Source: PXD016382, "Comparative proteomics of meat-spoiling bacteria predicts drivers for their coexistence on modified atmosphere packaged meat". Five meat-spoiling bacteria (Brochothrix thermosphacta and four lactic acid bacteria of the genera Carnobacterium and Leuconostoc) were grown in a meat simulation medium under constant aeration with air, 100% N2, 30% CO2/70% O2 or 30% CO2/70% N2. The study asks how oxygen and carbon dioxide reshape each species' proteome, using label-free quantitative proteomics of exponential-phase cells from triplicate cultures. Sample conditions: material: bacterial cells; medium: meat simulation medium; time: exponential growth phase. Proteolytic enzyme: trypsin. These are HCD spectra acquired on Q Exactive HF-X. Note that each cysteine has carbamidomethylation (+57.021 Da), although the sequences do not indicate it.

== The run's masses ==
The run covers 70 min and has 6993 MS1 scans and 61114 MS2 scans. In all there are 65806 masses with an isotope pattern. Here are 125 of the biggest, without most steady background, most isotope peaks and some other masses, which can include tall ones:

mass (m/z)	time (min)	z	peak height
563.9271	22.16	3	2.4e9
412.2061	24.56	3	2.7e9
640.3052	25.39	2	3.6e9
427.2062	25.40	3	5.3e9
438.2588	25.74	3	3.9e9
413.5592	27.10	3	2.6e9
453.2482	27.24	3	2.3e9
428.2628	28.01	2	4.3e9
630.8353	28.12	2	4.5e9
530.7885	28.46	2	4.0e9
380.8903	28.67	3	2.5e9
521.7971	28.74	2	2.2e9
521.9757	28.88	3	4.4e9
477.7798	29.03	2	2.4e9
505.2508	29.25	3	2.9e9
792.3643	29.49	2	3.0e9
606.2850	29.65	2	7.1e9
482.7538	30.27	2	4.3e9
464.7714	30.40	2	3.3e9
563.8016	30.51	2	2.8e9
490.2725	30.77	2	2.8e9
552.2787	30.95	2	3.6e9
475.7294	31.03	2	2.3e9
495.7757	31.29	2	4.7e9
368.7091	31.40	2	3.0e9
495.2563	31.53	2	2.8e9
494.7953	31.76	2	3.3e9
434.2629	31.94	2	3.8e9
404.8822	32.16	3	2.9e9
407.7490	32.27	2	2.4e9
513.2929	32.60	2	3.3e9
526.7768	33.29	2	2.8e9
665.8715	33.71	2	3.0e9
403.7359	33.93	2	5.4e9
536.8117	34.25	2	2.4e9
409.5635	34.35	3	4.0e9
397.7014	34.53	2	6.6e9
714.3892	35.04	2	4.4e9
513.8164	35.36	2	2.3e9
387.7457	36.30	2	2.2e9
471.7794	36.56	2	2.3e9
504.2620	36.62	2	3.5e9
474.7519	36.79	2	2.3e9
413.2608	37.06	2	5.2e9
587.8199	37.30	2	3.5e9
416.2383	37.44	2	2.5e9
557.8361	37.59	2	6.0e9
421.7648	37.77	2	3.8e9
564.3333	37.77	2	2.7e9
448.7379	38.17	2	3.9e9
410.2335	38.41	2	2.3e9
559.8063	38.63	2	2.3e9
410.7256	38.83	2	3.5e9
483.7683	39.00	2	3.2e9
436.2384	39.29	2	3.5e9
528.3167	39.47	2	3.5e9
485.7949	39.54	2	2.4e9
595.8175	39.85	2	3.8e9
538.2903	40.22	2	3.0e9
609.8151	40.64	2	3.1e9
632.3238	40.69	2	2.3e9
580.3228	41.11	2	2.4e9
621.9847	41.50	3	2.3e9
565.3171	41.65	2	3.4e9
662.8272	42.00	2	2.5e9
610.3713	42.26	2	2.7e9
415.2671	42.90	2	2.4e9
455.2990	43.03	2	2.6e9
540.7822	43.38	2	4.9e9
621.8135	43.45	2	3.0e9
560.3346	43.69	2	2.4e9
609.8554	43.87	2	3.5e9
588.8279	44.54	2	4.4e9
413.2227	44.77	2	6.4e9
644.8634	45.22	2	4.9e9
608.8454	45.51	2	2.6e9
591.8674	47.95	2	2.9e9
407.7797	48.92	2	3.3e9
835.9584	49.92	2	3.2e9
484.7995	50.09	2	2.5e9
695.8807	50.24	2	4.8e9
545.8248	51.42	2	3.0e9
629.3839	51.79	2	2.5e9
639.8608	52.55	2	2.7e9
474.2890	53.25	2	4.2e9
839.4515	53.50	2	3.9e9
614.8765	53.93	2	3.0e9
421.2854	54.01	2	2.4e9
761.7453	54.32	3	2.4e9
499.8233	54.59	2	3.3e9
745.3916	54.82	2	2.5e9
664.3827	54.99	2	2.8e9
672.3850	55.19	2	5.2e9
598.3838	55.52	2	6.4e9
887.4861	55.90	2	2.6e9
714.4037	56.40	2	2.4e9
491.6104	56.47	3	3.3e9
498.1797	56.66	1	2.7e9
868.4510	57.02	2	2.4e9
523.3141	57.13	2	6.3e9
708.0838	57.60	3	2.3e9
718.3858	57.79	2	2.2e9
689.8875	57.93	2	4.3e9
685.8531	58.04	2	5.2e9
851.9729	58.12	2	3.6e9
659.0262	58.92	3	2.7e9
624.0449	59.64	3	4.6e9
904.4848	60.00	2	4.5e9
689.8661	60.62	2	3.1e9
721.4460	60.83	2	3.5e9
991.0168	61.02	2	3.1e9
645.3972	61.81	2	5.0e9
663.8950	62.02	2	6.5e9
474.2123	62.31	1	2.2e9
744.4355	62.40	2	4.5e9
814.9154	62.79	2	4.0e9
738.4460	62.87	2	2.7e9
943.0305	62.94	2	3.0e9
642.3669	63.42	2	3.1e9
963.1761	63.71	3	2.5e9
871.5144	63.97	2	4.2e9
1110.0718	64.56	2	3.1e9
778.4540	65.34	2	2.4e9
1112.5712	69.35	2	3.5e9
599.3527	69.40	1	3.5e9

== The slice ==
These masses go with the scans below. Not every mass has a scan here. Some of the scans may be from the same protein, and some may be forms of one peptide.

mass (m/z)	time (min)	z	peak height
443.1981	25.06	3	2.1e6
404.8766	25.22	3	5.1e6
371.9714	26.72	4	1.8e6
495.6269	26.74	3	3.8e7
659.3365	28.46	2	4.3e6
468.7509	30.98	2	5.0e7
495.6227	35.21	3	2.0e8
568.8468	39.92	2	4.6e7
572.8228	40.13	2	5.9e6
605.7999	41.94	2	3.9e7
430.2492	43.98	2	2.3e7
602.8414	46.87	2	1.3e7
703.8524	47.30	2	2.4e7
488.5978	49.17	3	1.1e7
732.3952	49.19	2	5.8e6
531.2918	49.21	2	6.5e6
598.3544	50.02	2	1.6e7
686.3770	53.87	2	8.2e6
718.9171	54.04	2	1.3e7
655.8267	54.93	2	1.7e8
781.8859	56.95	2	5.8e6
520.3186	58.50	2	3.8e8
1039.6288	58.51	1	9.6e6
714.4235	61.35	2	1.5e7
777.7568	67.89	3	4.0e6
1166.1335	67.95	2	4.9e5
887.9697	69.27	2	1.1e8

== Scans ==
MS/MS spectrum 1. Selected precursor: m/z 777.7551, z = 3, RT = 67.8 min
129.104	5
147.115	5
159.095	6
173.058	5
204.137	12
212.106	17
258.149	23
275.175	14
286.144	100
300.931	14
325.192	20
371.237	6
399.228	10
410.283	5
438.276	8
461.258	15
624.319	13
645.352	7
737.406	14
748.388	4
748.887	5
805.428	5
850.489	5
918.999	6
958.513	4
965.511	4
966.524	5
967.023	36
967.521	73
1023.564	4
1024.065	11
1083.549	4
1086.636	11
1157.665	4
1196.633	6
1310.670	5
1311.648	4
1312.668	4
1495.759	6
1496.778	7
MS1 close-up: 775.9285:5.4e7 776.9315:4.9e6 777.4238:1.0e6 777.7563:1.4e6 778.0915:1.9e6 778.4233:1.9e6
Peak annotations:
* 147.115 = y1 +K
* 204.137 = y2 +G
* 275.175 = y3 +A
* 461.258 = y4 +W
* 624.319 = y5 +Y
* 737.406 = y6 +L
* 850.489 = y7 +I
* 965.511 = y8 +D
* 1495.759 = y13
* 748.388 = y13++
* 967.023 = y17++
* 1023.564 = y18++ +L
* 173.058 = b2 +DG
* 286.144 = b3 +L
* 399.228 = b4 +L
* 129.104 = y1-H2O
* 958.513 = y17-NH3++
* 258.149 = a3
* 212.106 = int. PN
* 325.192 = int. LPN
* 438.276 = int. LLPN
* 159.095 = immonium W
* 748.887 = y13++ M+1
* 967.521 = y17++ M+1
Call: DGLLPNLLGKDTEDILYWAGK
P(correct): 99%
Lower-ranked matches: nothing close

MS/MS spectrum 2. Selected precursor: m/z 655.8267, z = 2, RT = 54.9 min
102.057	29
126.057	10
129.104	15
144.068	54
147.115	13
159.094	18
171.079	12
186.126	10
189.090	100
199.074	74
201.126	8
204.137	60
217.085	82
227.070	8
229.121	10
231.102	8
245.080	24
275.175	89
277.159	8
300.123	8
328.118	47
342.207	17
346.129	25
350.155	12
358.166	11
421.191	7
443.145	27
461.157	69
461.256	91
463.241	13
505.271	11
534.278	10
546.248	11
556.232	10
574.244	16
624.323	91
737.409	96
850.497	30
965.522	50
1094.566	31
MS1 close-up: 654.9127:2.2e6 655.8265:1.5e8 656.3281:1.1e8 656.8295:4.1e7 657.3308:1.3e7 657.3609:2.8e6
Relative to scan 1, this peptide measures about 1020.60 Da lighter. Recurring here: scan 1's y1, y2, y3, y4, y5, y6, y7 and y8.
Peak annotations:
* 147.115 = y1 +K
* 204.137 = y2 +G
* 275.175 = y3 +A
* 461.256 = y4 +W
* 624.323 = y5 +Y
* 737.409 = y6 +L
* 850.497 = y7 +I
* 965.522 = y8 +D
* 1094.566 = y9 +E
* 217.085 = b2 +DT
* 346.129 = b3 +E
* 461.157 = b4 +D
* 574.244 = b5 +I
* 129.104 = y1-H2O
* 186.126 = y2-H2O
* 199.074 = b2-H2O
* 328.118 = b3-H2O
* 443.145 = b4-H2O
* 556.232 = b5-H2O
* 189.090 = a2
* 546.248 = a5
* 201.126 = int. DI-CO
* 227.070 = int. ED-H2O
* 229.121 = int. DI
* 231.102 = int. TE
* 245.080 = int. ED
* 277.159 = int. LY
* 342.207 = int. DIL
* 350.155 = int. YW
* 358.166 = int. EDI
* 421.191 = int. YWA
* 463.241 = int. LYW
* 505.271 = int. DILY
* 534.278 = int. LYWA
* 102.057 = immonium E
* 159.094 = immonium W
Call: DTEDILYWAGK
P(correct): 99%
Lower-ranked matches: nothing close

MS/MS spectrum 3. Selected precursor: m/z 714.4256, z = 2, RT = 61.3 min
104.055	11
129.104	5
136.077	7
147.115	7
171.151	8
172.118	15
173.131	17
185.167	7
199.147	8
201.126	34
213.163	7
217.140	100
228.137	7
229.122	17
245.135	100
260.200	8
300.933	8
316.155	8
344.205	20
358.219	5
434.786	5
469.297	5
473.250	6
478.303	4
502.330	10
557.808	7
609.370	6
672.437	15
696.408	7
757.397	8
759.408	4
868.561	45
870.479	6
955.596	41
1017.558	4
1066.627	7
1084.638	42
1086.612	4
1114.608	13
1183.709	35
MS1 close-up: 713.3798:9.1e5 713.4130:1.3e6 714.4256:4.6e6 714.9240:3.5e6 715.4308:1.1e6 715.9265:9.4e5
Peak annotations:
* 147.115 = y1 +K
* 260.200 = y2 +L
* 502.330 = y4 +LE
* 672.437 = y6 +GL
* 868.561 = y8 +PV
* 434.786 = y8++
* 955.596 = y9 +S
* 478.303 = y9++
* 1084.638 = y10 +E
* 1183.709 = y11 +V
* 245.135 = b2 +ML
* 344.205 = b3 +V
* 473.250 = b4 +E
* 129.104 = y1-H2O
* 469.297 = y9-H2O++
* 1066.627 = y10-H2O
* 217.140 = a2
* 185.167 = int. LV-CO
* 201.126 = int. VE-CO
* 213.163 = int. LV
* 229.122 = int. VE
* 316.155 = int. VES
* 609.370 = int. PVGLLE
* 104.055 = immonium M
Call: MLVESPVGLLELK
P(correct): 99%
Lower-ranked matches: nothing close

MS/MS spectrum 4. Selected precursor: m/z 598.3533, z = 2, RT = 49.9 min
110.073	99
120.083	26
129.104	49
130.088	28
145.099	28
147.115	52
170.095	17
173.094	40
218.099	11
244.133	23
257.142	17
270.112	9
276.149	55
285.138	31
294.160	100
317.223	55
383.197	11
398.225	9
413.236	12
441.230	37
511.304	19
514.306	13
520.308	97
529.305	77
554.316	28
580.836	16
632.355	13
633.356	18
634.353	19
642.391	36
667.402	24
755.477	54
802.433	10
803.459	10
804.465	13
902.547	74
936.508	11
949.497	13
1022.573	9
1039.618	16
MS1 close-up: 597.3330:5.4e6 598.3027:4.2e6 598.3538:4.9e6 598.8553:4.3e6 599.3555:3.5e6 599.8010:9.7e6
Peak annotations: nothing assigned
Call: not identified

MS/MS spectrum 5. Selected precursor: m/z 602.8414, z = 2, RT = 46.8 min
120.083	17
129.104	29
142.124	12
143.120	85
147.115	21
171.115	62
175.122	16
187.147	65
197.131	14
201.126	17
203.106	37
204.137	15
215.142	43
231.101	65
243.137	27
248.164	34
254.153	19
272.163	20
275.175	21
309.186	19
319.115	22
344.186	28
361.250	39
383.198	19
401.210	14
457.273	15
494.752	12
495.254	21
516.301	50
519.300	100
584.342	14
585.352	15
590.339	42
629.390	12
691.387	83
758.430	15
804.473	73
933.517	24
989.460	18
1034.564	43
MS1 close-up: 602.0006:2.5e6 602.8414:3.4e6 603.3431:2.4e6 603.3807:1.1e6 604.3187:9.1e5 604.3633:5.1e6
Peak annotations:
* 147.115 = y1 +K
* 204.137 = y2 +G
* 275.175 = y3 +A
* 519.300 = y5 +PF
* 590.339 = y6 +A
* 691.387 = y7 +T
* 804.473 = y8 +L
* 933.517 = y9 +E
* 1034.564 = y10 +T
* 171.115 = b2 +AV
* 272.163 = b3 +T
* 401.210 = b4 +E
* 129.104 = y1-H2O
* 254.153 = b3-H2O
* 383.198 = b4-H2O
* 143.120 = a2
* 187.147 = int. LT-CO
* 197.131 = int. LT-H2O
* 201.126 = int. VT
* 203.106 = int. TE-CO
* 215.142 = int. LT
* 231.101 = int. TE
* 243.137 = int. EL
* 344.186 = int. TEL
* 120.083 = immonium F
Call: AVTELTAPFAGK
P(correct): 99%
Lower-ranked matches: nothing close

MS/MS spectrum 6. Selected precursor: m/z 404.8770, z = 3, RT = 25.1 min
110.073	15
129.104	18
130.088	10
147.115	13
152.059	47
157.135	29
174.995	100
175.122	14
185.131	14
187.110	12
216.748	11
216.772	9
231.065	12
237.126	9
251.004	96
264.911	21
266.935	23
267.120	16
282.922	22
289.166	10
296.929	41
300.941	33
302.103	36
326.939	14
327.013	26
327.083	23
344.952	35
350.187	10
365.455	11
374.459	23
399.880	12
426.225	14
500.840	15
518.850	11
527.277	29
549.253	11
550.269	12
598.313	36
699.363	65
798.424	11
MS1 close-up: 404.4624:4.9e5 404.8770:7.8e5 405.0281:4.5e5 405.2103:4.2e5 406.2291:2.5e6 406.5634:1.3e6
Peak annotations:
* 175.122 = y1 +R
* 289.166 = y2 +N
* 426.225 = y3 +H
* 527.277 = y4 +T
* 598.313 = y5 +A
* 699.363 = y6 +T
* 350.187 = y6++
* 798.424 = y7 +V
* 550.269 = y10++ +ADD
* 185.131 = b2 +IA
* 157.135 = a2
* 302.103 = int. ADD
* 110.073 = immonium H
Call: IADDVTATHNR
P(correct): 99%
Lower-ranked matches: nothing close

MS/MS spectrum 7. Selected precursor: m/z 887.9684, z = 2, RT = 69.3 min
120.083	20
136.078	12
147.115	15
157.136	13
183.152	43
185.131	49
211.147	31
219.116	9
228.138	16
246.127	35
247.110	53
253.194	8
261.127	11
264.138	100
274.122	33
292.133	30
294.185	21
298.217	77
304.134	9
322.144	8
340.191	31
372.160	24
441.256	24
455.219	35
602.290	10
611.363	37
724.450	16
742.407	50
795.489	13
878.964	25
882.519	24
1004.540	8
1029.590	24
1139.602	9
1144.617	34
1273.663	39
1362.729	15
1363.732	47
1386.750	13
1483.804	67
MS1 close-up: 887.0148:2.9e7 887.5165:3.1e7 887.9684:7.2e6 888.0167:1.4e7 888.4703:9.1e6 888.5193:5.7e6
Peak annotations:
* 147.115 = y1 +K
* 294.185 = y2 +F
* 441.256 = y3 +F
* 611.363 = y5 +GL
* 724.450 = y6 +I
* 795.489 = y7 +A
* 882.519 = y8 +S
* 1029.590 = y9 +F
* 1144.617 = y10 +D
* 1273.663 = y11 +E
* 1386.750 = y12 +L
* 1483.804 = y13 +P
* 742.407 = y13++
* 292.133 = b2 +QY
* 274.122 = b2-H2O
* 372.160 = b3-NH3
* 264.138 = a2
* 878.964 = precursor-H2O++
* 157.136 = int. AI-CO
* 183.152 = int. PL-CO
* 185.131 = int. AI
* 211.147 = int. PL
* 261.127 = int. YP
* 340.191 = int. PLE
* 455.219 = int. PLED
* 602.290 = int. PLEDF
* 120.083 = immonium F
* 136.078 = immonium Y
Call: QYPLEDFSAIGLFFK
P(correct): 99%
Lower-ranked matches: nothing close

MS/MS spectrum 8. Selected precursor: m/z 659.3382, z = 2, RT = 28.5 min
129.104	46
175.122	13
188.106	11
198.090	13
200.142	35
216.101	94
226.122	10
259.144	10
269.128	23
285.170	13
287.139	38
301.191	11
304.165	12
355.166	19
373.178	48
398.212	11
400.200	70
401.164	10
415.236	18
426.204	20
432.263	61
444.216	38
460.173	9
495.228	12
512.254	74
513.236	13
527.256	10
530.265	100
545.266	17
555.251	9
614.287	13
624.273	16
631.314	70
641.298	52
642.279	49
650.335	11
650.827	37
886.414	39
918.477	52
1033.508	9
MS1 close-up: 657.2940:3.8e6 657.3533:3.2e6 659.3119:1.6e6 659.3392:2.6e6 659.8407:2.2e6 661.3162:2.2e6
Peak annotations: nothing assigned
Call: no confident match

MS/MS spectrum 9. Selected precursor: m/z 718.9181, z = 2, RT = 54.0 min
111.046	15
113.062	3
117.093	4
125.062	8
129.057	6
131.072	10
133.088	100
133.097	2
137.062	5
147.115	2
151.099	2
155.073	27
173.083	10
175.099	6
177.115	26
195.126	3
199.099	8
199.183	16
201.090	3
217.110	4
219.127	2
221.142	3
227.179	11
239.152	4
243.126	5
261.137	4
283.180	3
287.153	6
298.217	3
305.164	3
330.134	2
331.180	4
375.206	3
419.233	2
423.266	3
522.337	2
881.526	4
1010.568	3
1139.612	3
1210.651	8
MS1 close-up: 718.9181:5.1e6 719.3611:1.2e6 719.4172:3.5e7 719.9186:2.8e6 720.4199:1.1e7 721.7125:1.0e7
Peak annotations:
* 147.115 = y1 +K
* 423.266 = y3 +YL
* 522.337 = y4 +V
* 881.526 = y7 +YPV
* 1010.568 = y8 +E
* 1139.612 = y9 +E
* 1210.651 = y10 +A
* 227.179 = b2 +IL
* 298.217 = b3 +A
* 199.183 = a2
Call: ILAEEYPVVYLK
P(correct): 99%
Lower-ranked matches: nothing close

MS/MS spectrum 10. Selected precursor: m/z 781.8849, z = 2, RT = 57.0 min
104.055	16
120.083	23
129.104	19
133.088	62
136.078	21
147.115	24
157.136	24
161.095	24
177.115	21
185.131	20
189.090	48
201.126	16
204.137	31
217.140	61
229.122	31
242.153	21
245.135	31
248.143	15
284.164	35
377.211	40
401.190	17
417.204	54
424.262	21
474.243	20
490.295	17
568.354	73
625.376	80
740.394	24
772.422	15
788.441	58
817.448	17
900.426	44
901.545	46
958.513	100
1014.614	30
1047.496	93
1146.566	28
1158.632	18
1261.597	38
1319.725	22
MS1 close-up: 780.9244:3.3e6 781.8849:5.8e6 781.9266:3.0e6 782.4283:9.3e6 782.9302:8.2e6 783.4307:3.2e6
Peak annotations:
* 147.115 = y1 +K
* 377.211 = y3 +TE
* 490.295 = y4 +L
* 740.394 = y6 +SY
* 900.426 = y7 +C
* 1047.496 = y8 +F
* 1146.566 = y9 +V
* 1261.597 = y10 +D
* 189.090 = b2 +ST
* 417.204 = b4 +LD
* 129.104 = y1-H2O
* 284.164 = b3-H2O
* 161.095 = a2
* 120.083 = immonium F
* 136.078 = immonium Y
Call: STLDVFCSYLTEK
P(correct): 99%
Lower-ranked matches: nothing close

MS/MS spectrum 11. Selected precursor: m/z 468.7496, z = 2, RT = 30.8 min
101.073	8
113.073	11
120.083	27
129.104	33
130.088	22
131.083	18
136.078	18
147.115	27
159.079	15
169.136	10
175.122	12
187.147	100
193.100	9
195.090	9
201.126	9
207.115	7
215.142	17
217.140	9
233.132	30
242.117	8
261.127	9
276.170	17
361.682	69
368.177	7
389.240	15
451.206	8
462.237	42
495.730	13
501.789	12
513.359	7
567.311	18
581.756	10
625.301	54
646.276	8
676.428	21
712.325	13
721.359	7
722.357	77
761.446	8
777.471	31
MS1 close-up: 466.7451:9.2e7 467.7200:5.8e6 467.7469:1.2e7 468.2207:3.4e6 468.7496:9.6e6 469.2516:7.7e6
Peak annotations:
* 175.122 = y1 +R
* 276.170 = y2 +T
* 462.237 = y4 +GE
* 625.301 = y5 +Y
* 722.357 = y6 +P
* 361.682 = y6++
* 215.142 = b2 +TI
* 187.147 = a2
* 233.132 = int. PY-CO
* 261.127 = int. PY
* 136.078 = immonium Y
Call: TIPYGETR
P(correct): 85%
Lower-ranked matches: another sequence or form (confidence 15%)

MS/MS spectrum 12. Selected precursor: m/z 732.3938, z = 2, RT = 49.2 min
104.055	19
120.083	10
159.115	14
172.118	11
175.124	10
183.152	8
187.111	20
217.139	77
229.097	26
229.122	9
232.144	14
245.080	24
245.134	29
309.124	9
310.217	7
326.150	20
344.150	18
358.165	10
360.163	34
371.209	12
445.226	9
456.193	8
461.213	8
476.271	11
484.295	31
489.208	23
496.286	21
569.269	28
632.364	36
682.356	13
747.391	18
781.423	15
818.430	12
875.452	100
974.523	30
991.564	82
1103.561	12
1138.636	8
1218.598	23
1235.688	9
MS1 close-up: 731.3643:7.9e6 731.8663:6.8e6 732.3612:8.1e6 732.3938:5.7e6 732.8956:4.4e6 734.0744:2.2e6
Peak annotations:
* 175.124 = y1 +R
* 569.269 = y4 +PCH
* 682.356 = y5 +I
* 781.423 = y6 +V
* 991.564 = y8 +PI
* 496.286 = y8++
* 1138.636 = y9 +F
* 1235.688 = y10 +P
* 229.097 = b2 +NN
* 326.150 = b3 +P
* 309.124 = b3-NH3
* 456.193 = b4-NH3
* 310.217 = int. PIV
* 120.083 = immonium F
Call: NNPFPIVIPCHR
P(correct): 99%
Lower-ranked matches: nothing close
Probable second peptide in the scan: MLDEVGADGVMIGR (2+, m/z 731.87): y2 232.144, b2 245.134, b3 360.163, y4 476.271, b4 489.208, y6 632.364, y7 747.391, y8 818.430, y9 875.452, y10 974.523, y11 1103.561, y12 1218.598

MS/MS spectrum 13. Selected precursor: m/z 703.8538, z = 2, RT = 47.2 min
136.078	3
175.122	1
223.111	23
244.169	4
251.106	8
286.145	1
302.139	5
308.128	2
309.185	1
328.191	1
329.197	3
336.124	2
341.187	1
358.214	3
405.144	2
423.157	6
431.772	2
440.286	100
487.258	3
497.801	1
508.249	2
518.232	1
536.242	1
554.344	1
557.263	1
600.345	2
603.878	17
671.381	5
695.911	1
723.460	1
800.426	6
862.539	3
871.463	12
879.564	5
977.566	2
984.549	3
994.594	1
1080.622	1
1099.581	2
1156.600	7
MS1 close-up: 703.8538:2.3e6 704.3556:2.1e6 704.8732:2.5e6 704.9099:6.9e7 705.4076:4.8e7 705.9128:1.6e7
Peak annotations:
* 244.169 = y2 +PK
* 358.214 = y3 +N
* 487.258 = y4 +E
* 600.345 = y5 +I
* 671.381 = y6 +A
* 800.426 = y7 +E
* 871.463 = y8 +A
* 984.549 = y9 +I
* 1099.581 = y10 +D
* 1156.600 = y11 +G
* 251.106 = b2 +SY
* 308.128 = b3 +G
* 423.157 = b4 +D
* 536.242 = b5 +I
* 341.187 = y3-NH3
* 405.144 = b4-H2O
* 518.232 = b5-H2O
* 223.111 = a2
* 508.249 = a5
* 286.145 = int. GDI
* 336.124 = int. YGD
* 136.078 = immonium Y
Call: SYGDIAEAIENPK
P(correct): 99%
Lower-ranked matches: nothing close

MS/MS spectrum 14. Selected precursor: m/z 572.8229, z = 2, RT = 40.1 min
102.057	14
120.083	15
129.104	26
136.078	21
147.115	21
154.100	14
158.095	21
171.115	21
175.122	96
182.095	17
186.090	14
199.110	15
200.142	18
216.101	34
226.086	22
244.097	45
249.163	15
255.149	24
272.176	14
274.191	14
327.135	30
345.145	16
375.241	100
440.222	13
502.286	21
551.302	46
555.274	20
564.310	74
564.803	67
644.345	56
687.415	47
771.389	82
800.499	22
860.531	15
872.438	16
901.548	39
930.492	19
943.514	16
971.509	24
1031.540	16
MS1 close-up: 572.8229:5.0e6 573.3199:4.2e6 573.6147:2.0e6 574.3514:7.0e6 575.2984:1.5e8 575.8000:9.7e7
Peak annotations:
* 147.115 = y1 +K
* 687.415 = y7
* 800.499 = y8 +L
* 901.548 = y9 +T
* 244.097 = b2 +NE
* 345.145 = b3 +T
* 129.104 = y1-H2O
* 200.142 = y2-H2O
* 226.086 = b2-H2O
* 327.135 = b3-H2O
* 440.222 = b4-H2O
* 216.101 = a2
* 564.310 = precursor-NH3++
* 102.057 = immonium E
Call: NETLIGVEAAK
P(correct): 90%
Lower-ranked matches: nothing close

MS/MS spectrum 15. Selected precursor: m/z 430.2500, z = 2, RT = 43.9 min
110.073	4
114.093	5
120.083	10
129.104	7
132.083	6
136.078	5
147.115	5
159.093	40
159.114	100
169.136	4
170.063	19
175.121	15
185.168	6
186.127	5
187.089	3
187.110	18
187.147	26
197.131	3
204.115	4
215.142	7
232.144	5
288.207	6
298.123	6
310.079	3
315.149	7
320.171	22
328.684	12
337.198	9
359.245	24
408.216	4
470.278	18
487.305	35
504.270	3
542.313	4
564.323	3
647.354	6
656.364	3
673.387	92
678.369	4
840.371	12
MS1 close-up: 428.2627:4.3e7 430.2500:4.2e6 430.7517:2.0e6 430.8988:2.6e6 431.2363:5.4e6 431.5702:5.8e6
Peak annotations:
* 175.121 = y1 +R
* 288.207 = y2 +L
* 359.245 = y3 +A
* 487.305 = y4 +Q
* 673.387 = y5 +W
* 337.198 = y5++
* 187.110 = b2 +SV
* 470.278 = y4-NH3
* 656.364 = y5-NH3
* 328.684 = y5-NH3++
* 159.114 = a2
* 315.149 = int. WQ
* 159.093 = immonium W
Call: SVWQALR
P(correct): 95%
Lower-ranked matches: nothing close

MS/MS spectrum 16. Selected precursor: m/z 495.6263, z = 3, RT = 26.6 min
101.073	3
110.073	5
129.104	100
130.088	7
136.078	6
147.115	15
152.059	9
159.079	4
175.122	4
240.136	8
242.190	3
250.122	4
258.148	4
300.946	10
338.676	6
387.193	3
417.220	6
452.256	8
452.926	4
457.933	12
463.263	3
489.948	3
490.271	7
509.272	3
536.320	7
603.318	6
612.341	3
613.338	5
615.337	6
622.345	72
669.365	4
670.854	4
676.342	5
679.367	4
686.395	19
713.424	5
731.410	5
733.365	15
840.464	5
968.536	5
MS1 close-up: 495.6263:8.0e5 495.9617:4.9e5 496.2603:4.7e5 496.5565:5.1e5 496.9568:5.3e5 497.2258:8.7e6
Peak annotations:
* 147.115 = y1 +K
* 713.424 = y6
* 536.320 = y9++ +TTR
* 622.345 = y11++ +GD
* 686.395 = y12++ +K
* 457.933 = y12+++
* 242.190 = b2 +LK
* 258.148 = b5++ +GDT
* 129.104 = y1-H2O
* 130.088 = y1-NH3
* 387.193 = y3-NH3
* 613.338 = y11-H2O++
* 489.948 = precursor-NH3+++
* 101.073 = immonium Q
Call: LKGDTTRPLVQEK
P(correct): 99%
Lower-ranked matches: nothing close

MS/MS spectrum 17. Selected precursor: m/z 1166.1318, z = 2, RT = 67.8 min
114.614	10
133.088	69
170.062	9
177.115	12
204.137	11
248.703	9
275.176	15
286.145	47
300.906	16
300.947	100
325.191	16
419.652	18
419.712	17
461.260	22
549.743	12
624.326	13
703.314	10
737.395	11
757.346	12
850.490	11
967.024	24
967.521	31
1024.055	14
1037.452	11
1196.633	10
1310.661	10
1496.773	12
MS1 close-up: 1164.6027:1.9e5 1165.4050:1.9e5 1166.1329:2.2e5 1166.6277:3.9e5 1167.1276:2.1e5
Same neutral mass as scan 1, at another charge and at about the same time. Shared peaks include scan 1's b3, y2, y3, y4, y5, y7 and y17++.
Peak annotations:
* 204.137 = y2 +GK
* 275.176 = y3 +A
* 461.260 = y4 +W
* 624.326 = y5 +Y
* 850.490 = y7 +IL
* 1310.661 = y11
* 967.024 = y17++
* 286.145 = b3 +DGL
* 325.191 = int. LPN
* 967.521 = y17++ M+1
Call: DGLLPNLLGKDTEDILYWAGK
P(correct): 90%
Lower-ranked matches: nothing close

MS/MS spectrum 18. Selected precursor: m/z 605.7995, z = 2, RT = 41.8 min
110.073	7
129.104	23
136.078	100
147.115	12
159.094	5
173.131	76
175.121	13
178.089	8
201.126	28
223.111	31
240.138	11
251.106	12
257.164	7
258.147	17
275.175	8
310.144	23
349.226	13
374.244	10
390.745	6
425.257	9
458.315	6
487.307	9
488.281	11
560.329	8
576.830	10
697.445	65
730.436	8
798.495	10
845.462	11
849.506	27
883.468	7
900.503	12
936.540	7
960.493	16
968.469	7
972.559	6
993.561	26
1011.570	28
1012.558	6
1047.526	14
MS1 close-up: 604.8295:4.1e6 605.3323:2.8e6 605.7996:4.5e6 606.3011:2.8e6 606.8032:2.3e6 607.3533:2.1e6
Peak annotations:
* 147.115 = y1 +K
* 275.175 = y2 +Q
* 374.244 = y3 +V
* 560.329 = y4 +W
* 730.436 = y6 +GL
* 845.462 = y7 +N(+0.98)
* 960.493 = y8 +D
* 1047.526 = y9 +S
* 251.106 = b2 +YS
* 129.104 = y1-H2O
* 257.164 = y2-H2O
* 258.147 = y2-NH3
* 223.111 = a2
* 136.078 = immonium Y
* 159.094 = immonium W
Call: YSDN(+0.98)GLWVQK
P(correct): 99%
Lower-ranked matches: nothing close

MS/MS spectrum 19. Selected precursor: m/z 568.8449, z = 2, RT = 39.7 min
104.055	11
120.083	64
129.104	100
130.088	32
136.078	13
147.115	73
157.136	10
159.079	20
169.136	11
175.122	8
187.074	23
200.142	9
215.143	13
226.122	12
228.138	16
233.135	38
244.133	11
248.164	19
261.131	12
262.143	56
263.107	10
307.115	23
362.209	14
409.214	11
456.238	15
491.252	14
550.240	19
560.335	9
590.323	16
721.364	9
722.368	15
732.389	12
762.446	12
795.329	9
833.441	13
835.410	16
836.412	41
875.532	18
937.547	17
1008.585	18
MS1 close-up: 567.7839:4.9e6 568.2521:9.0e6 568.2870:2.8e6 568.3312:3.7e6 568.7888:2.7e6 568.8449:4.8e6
Peak annotations:
* 147.115 = y1 +K
* 248.164 = y2 +T
* 937.547 = y9
* 1008.585 = y10 +A
* 200.142 = b2 +KA
* 129.104 = y1-H2O
* 130.088 = y1-NH3
* 560.335 = precursor-NH3++
* 120.083 = immonium F
Call: KAGFGTLTLTK
P(correct): 90%
Lower-ranked matches: nothing close
Probable second peptide in the scan: DAINMVESGAK (2+, m/z 567.78): b2 187.074, y4 362.209, y5 491.252, y6 590.323, y7 721.364, y8 835.410

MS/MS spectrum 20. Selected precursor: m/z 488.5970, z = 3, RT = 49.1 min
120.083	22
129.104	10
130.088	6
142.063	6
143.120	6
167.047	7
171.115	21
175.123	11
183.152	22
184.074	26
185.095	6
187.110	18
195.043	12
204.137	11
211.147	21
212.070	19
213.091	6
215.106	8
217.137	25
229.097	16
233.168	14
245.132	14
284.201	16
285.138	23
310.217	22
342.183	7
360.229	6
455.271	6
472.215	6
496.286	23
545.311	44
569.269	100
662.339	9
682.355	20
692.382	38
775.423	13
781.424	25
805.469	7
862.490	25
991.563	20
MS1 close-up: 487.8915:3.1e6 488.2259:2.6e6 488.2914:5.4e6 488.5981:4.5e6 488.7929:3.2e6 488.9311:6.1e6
Same neutral mass as scan 12, at another charge and at about the same time. Shared peaks include scan 12's b2, y1, y4, y5, y6, y8 and y8++.
Peak annotations:
* 175.123 = y1 +R
* 472.215 = y3 +CH
* 569.269 = y4 +P
* 285.138 = y4++
* 682.355 = y5 +I
* 781.424 = y6 +V
* 991.563 = y8 +PI
* 496.286 = y8++
* 229.097 = b2 +NN
* 212.070 = b2-NH3
* 310.217 = int. PIV
* 342.183 = int. PFP
* 455.271 = int. PFPI
* 120.083 = immonium F
Call: NNPFPIVIPCHR
P(correct): 99%
Lower-ranked matches: nothing close

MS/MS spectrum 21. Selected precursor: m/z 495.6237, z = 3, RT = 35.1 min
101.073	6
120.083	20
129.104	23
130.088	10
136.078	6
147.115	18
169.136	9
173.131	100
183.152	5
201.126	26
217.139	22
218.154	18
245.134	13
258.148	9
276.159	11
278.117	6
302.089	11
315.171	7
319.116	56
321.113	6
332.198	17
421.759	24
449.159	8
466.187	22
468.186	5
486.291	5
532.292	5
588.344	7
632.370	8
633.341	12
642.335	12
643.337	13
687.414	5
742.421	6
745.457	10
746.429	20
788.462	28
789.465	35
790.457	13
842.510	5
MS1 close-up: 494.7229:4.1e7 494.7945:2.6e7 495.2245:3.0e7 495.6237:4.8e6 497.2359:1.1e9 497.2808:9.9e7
Peak annotations:
* 147.115 = y1 +K
* 276.159 = y2 +E
* 258.148 = b5++
* 130.088 = y1-NH3
Call: LKGDTTRPLVQEK
P(correct): 90%
Lower-ranked matches: nothing close

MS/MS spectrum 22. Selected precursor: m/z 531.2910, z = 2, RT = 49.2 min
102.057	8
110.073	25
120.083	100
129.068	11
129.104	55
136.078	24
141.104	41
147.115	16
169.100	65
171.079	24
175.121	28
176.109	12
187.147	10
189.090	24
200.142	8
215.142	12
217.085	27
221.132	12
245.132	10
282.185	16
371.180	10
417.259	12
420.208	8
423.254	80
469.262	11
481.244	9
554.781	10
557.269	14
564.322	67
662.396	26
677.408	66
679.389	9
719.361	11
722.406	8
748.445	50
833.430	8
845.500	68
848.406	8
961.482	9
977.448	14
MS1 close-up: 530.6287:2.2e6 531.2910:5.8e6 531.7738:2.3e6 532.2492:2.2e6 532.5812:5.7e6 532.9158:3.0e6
Peak annotations:
* 175.121 = y1 +R
* 564.322 = y4 +FLE
* 677.408 = y5 +I
* 748.445 = y6 +A
* 845.500 = y7 +P
* 423.254 = y7++
* 217.085 = b2 +TD
* 189.090 = a2
* 141.104 = int. PA-CO
* 169.100 = int. PA
* 282.185 = int. PAI
* 102.057 = immonium E
* 120.083 = immonium F
Call: TDPAIFLER
P(correct): 99%
Lower-ranked matches: nothing close

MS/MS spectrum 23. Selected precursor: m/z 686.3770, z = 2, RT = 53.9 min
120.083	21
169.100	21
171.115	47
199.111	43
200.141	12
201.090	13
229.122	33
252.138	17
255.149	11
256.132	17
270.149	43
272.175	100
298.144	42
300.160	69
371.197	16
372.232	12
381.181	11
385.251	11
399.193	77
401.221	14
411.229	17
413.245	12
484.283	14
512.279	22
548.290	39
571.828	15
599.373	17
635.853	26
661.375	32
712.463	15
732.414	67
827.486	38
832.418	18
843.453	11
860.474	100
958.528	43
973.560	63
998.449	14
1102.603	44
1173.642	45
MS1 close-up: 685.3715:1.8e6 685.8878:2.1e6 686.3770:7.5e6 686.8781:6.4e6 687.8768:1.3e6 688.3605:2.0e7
Peak annotations:
* 272.175 = y2 +PR
* 401.221 = y3 +E
* 548.290 = y4 +F
* 661.375 = y5 +I
* 732.414 = y6 +A
* 860.474 = y7 +Q
* 973.560 = y8 +I
* 1102.603 = y9 +E
* 1173.642 = y10 +A
* 635.853 = y11++ +P
* 199.111 = b2 +TP
* 270.149 = b3 +A
* 399.193 = b4 +E
* 512.279 = b5 +I
* 255.149 = y2-NH3
* 843.453 = y7-NH3
* 252.138 = b3-H2O
* 381.181 = b4-H2O
* 171.115 = a2
* 371.197 = a4
* 484.283 = a5
* 169.100 = int. PA
* 201.090 = int. AE
* 298.144 = int. PAE
* 411.229 = int. PAEI
* 120.083 = immonium F
Call: TPAEIQAIFEPR
P(correct): 99%
Lower-ranked matches: nothing close

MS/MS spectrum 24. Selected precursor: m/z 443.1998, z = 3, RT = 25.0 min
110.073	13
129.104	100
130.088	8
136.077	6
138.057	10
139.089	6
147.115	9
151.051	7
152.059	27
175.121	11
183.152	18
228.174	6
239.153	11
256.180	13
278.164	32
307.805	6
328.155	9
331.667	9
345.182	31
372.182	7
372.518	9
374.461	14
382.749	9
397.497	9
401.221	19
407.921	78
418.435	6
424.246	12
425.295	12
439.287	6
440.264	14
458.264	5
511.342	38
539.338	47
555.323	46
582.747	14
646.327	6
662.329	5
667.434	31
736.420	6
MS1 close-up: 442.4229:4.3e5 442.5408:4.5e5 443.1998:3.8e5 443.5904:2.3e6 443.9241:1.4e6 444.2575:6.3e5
Peak annotations: nothing assigned
Call: no confident match

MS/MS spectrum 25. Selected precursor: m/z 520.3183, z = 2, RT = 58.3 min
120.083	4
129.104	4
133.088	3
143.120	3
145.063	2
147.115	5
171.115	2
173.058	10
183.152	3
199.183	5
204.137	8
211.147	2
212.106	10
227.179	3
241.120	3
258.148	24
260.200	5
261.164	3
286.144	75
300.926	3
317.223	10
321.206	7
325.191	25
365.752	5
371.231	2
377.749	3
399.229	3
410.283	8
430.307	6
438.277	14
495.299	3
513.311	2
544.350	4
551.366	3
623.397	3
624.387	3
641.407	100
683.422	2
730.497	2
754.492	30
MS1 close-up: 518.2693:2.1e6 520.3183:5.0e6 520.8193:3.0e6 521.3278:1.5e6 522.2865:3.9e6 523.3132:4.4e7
Compared with scan 1, the neutral mass is about 1291.62 Da lighter. Recurring here: that scan's b2, b3, b4, y1 and y2. Moved by the same mass, divided by the ion's charge: scan 1's y17++ to 321.206 (y6++ here), y18++ to 377.749 (y7++ here).
Peak annotations:
* 147.115 = y1 +K
* 204.137 = y2 +G
* 317.223 = y3 +L
* 430.307 = y4 +L
* 544.350 = y5 +N
* 641.407 = y6 +P
* 321.206 = y6++
* 754.492 = y7 +L
* 377.749 = y7++
* 173.058 = b2 +DG
* 286.144 = b3 +L
* 399.229 = b4 +L
* 129.104 = y1-H2O
* 145.063 = a2
* 258.148 = a3
* 371.231 = a4
* 143.120 = int. GL-CO
* 171.115 = int. GL
* 183.152 = int. LP-CO
* 199.183 = int. LL-CO
* 211.147 = int. LP
* 212.106 = int. PN
* 227.179 = int. LL
* 325.191 = int. LPN
* 438.277 = int. LLPN
* 495.299 = int. PNLLG
Call: DGLLPNLLGK
P(correct): 99%
Lower-ranked matches: nothing close

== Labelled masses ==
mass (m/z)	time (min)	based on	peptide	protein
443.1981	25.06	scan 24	not assigned	-
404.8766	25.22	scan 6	IADDVTATHNR	Hydrolase (A0A7Z8CYS2)
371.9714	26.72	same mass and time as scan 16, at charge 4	LKGDTTRPLVQEK	aroK
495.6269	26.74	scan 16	LKGDTTRPLVQEK	aroK
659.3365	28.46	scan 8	not assigned	-
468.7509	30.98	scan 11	TIPYGETR	a variant or close relative of Methylated-DNA--protein-cysteine methyltransferase (A0AAW8RAK1)
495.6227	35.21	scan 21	LKGDTTRPLVQEK	aroK
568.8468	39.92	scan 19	KAGFGTLTLTK	DUF2507 domain-containing protein (A0A7Z8CYJ8)
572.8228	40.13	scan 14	NETLIGVEAAK	Glycine cleavage system protein H (A0AAW8RAQ2)
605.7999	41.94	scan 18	YSDN(+0.98)GLWVQK	Glycine cleavage system protein H (A0AAW8RAQ2)
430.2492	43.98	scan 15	SVWQALR	Methylated-DNA--protein-cysteine methyltransferase (A0AAW8RAK1)
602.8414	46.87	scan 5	AVTELTAPFAGK	Glycine cleavage system protein H (A0AAW8RAQ2)
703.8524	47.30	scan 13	SYGDIAEAIENPK	Methylated-DNA--protein-cysteine methyltransferase (A0AAW8RAK1)
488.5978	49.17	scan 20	NNPFPIVIPCHR	Methylated-DNA--protein-cysteine methyltransferase (A0AAW8RAK1)
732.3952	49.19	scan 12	NNPFPIVIPCHR	Methylated-DNA--protein-cysteine methyltransferase (A0AAW8RAK1)
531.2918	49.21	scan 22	TDPAIFLER	aroK
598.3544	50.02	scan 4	not assigned	-
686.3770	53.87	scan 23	TPAEIQAIFEPR	aroK
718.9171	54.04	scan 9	ILAEEYPVVYLK	aroK
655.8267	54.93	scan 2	DTEDILYWAGK	DUF2507 domain-containing protein (A0A7Z8CYJ8)
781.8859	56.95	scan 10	STLDVFCSYLTEK	Hydrolase (A0A7Z8CYS2)
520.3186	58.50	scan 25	DGLLPNLLGK	DUF2507 domain-containing protein (A0A7Z8CYJ8)
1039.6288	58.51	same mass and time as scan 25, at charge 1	DGLLPNLLGK	DUF2507 domain-containing protein (A0A7Z8CYJ8)
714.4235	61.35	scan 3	MLVESPVGLLELK	Methylated-DNA--protein-cysteine methyltransferase (A0AAW8RAK1)
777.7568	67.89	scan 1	DGLLPNLLGKDTEDILYWAGK	DUF2507 domain-containing protein (A0A7Z8CYJ8)
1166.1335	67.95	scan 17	DGLLPNLLGKDTEDILYWAGK	DUF2507 domain-containing protein (A0A7Z8CYJ8)
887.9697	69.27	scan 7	QYPLEDFSAIGLFFK	DUF2507 domain-containing protein (A0A7Z8CYJ8)

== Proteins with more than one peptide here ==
- Scans 1, 2, 7, 17, 19 and 25: 5 peptides of DUF2507 domain-containing protein (CKN69_12935, A0A7Z8CYJ8). These scans cover residues 29-49 and 54-79 of its 318 residues.
- Scans 3, 11, 12, 13, 15 and 20: 5 peptides of Methylated-DNA--protein-cysteine methyltransferase (MX635_10355, A0AAW8RAK1) or of its close relatives.
- Scans 5, 14 and 18: 3 peptides of Glycine cleavage system protein H (MX635_10105, A0AAW8RAQ2). These scans cover residues 5-14 and 49-71 of its 118 residues.
- Scans 6 and 10: 2 peptides of Hydrolase (CKN69_06860, A0A7Z8CYS2). These scans cover residues 139-151 and 257-267 of its 280 residues.
- Scans 9, 16, 21, 22 and 23: 4 peptides of Shikimate kinase (aroK, A0A5F0MFJ3). These scans cover residues 80-125 of its 159 residues.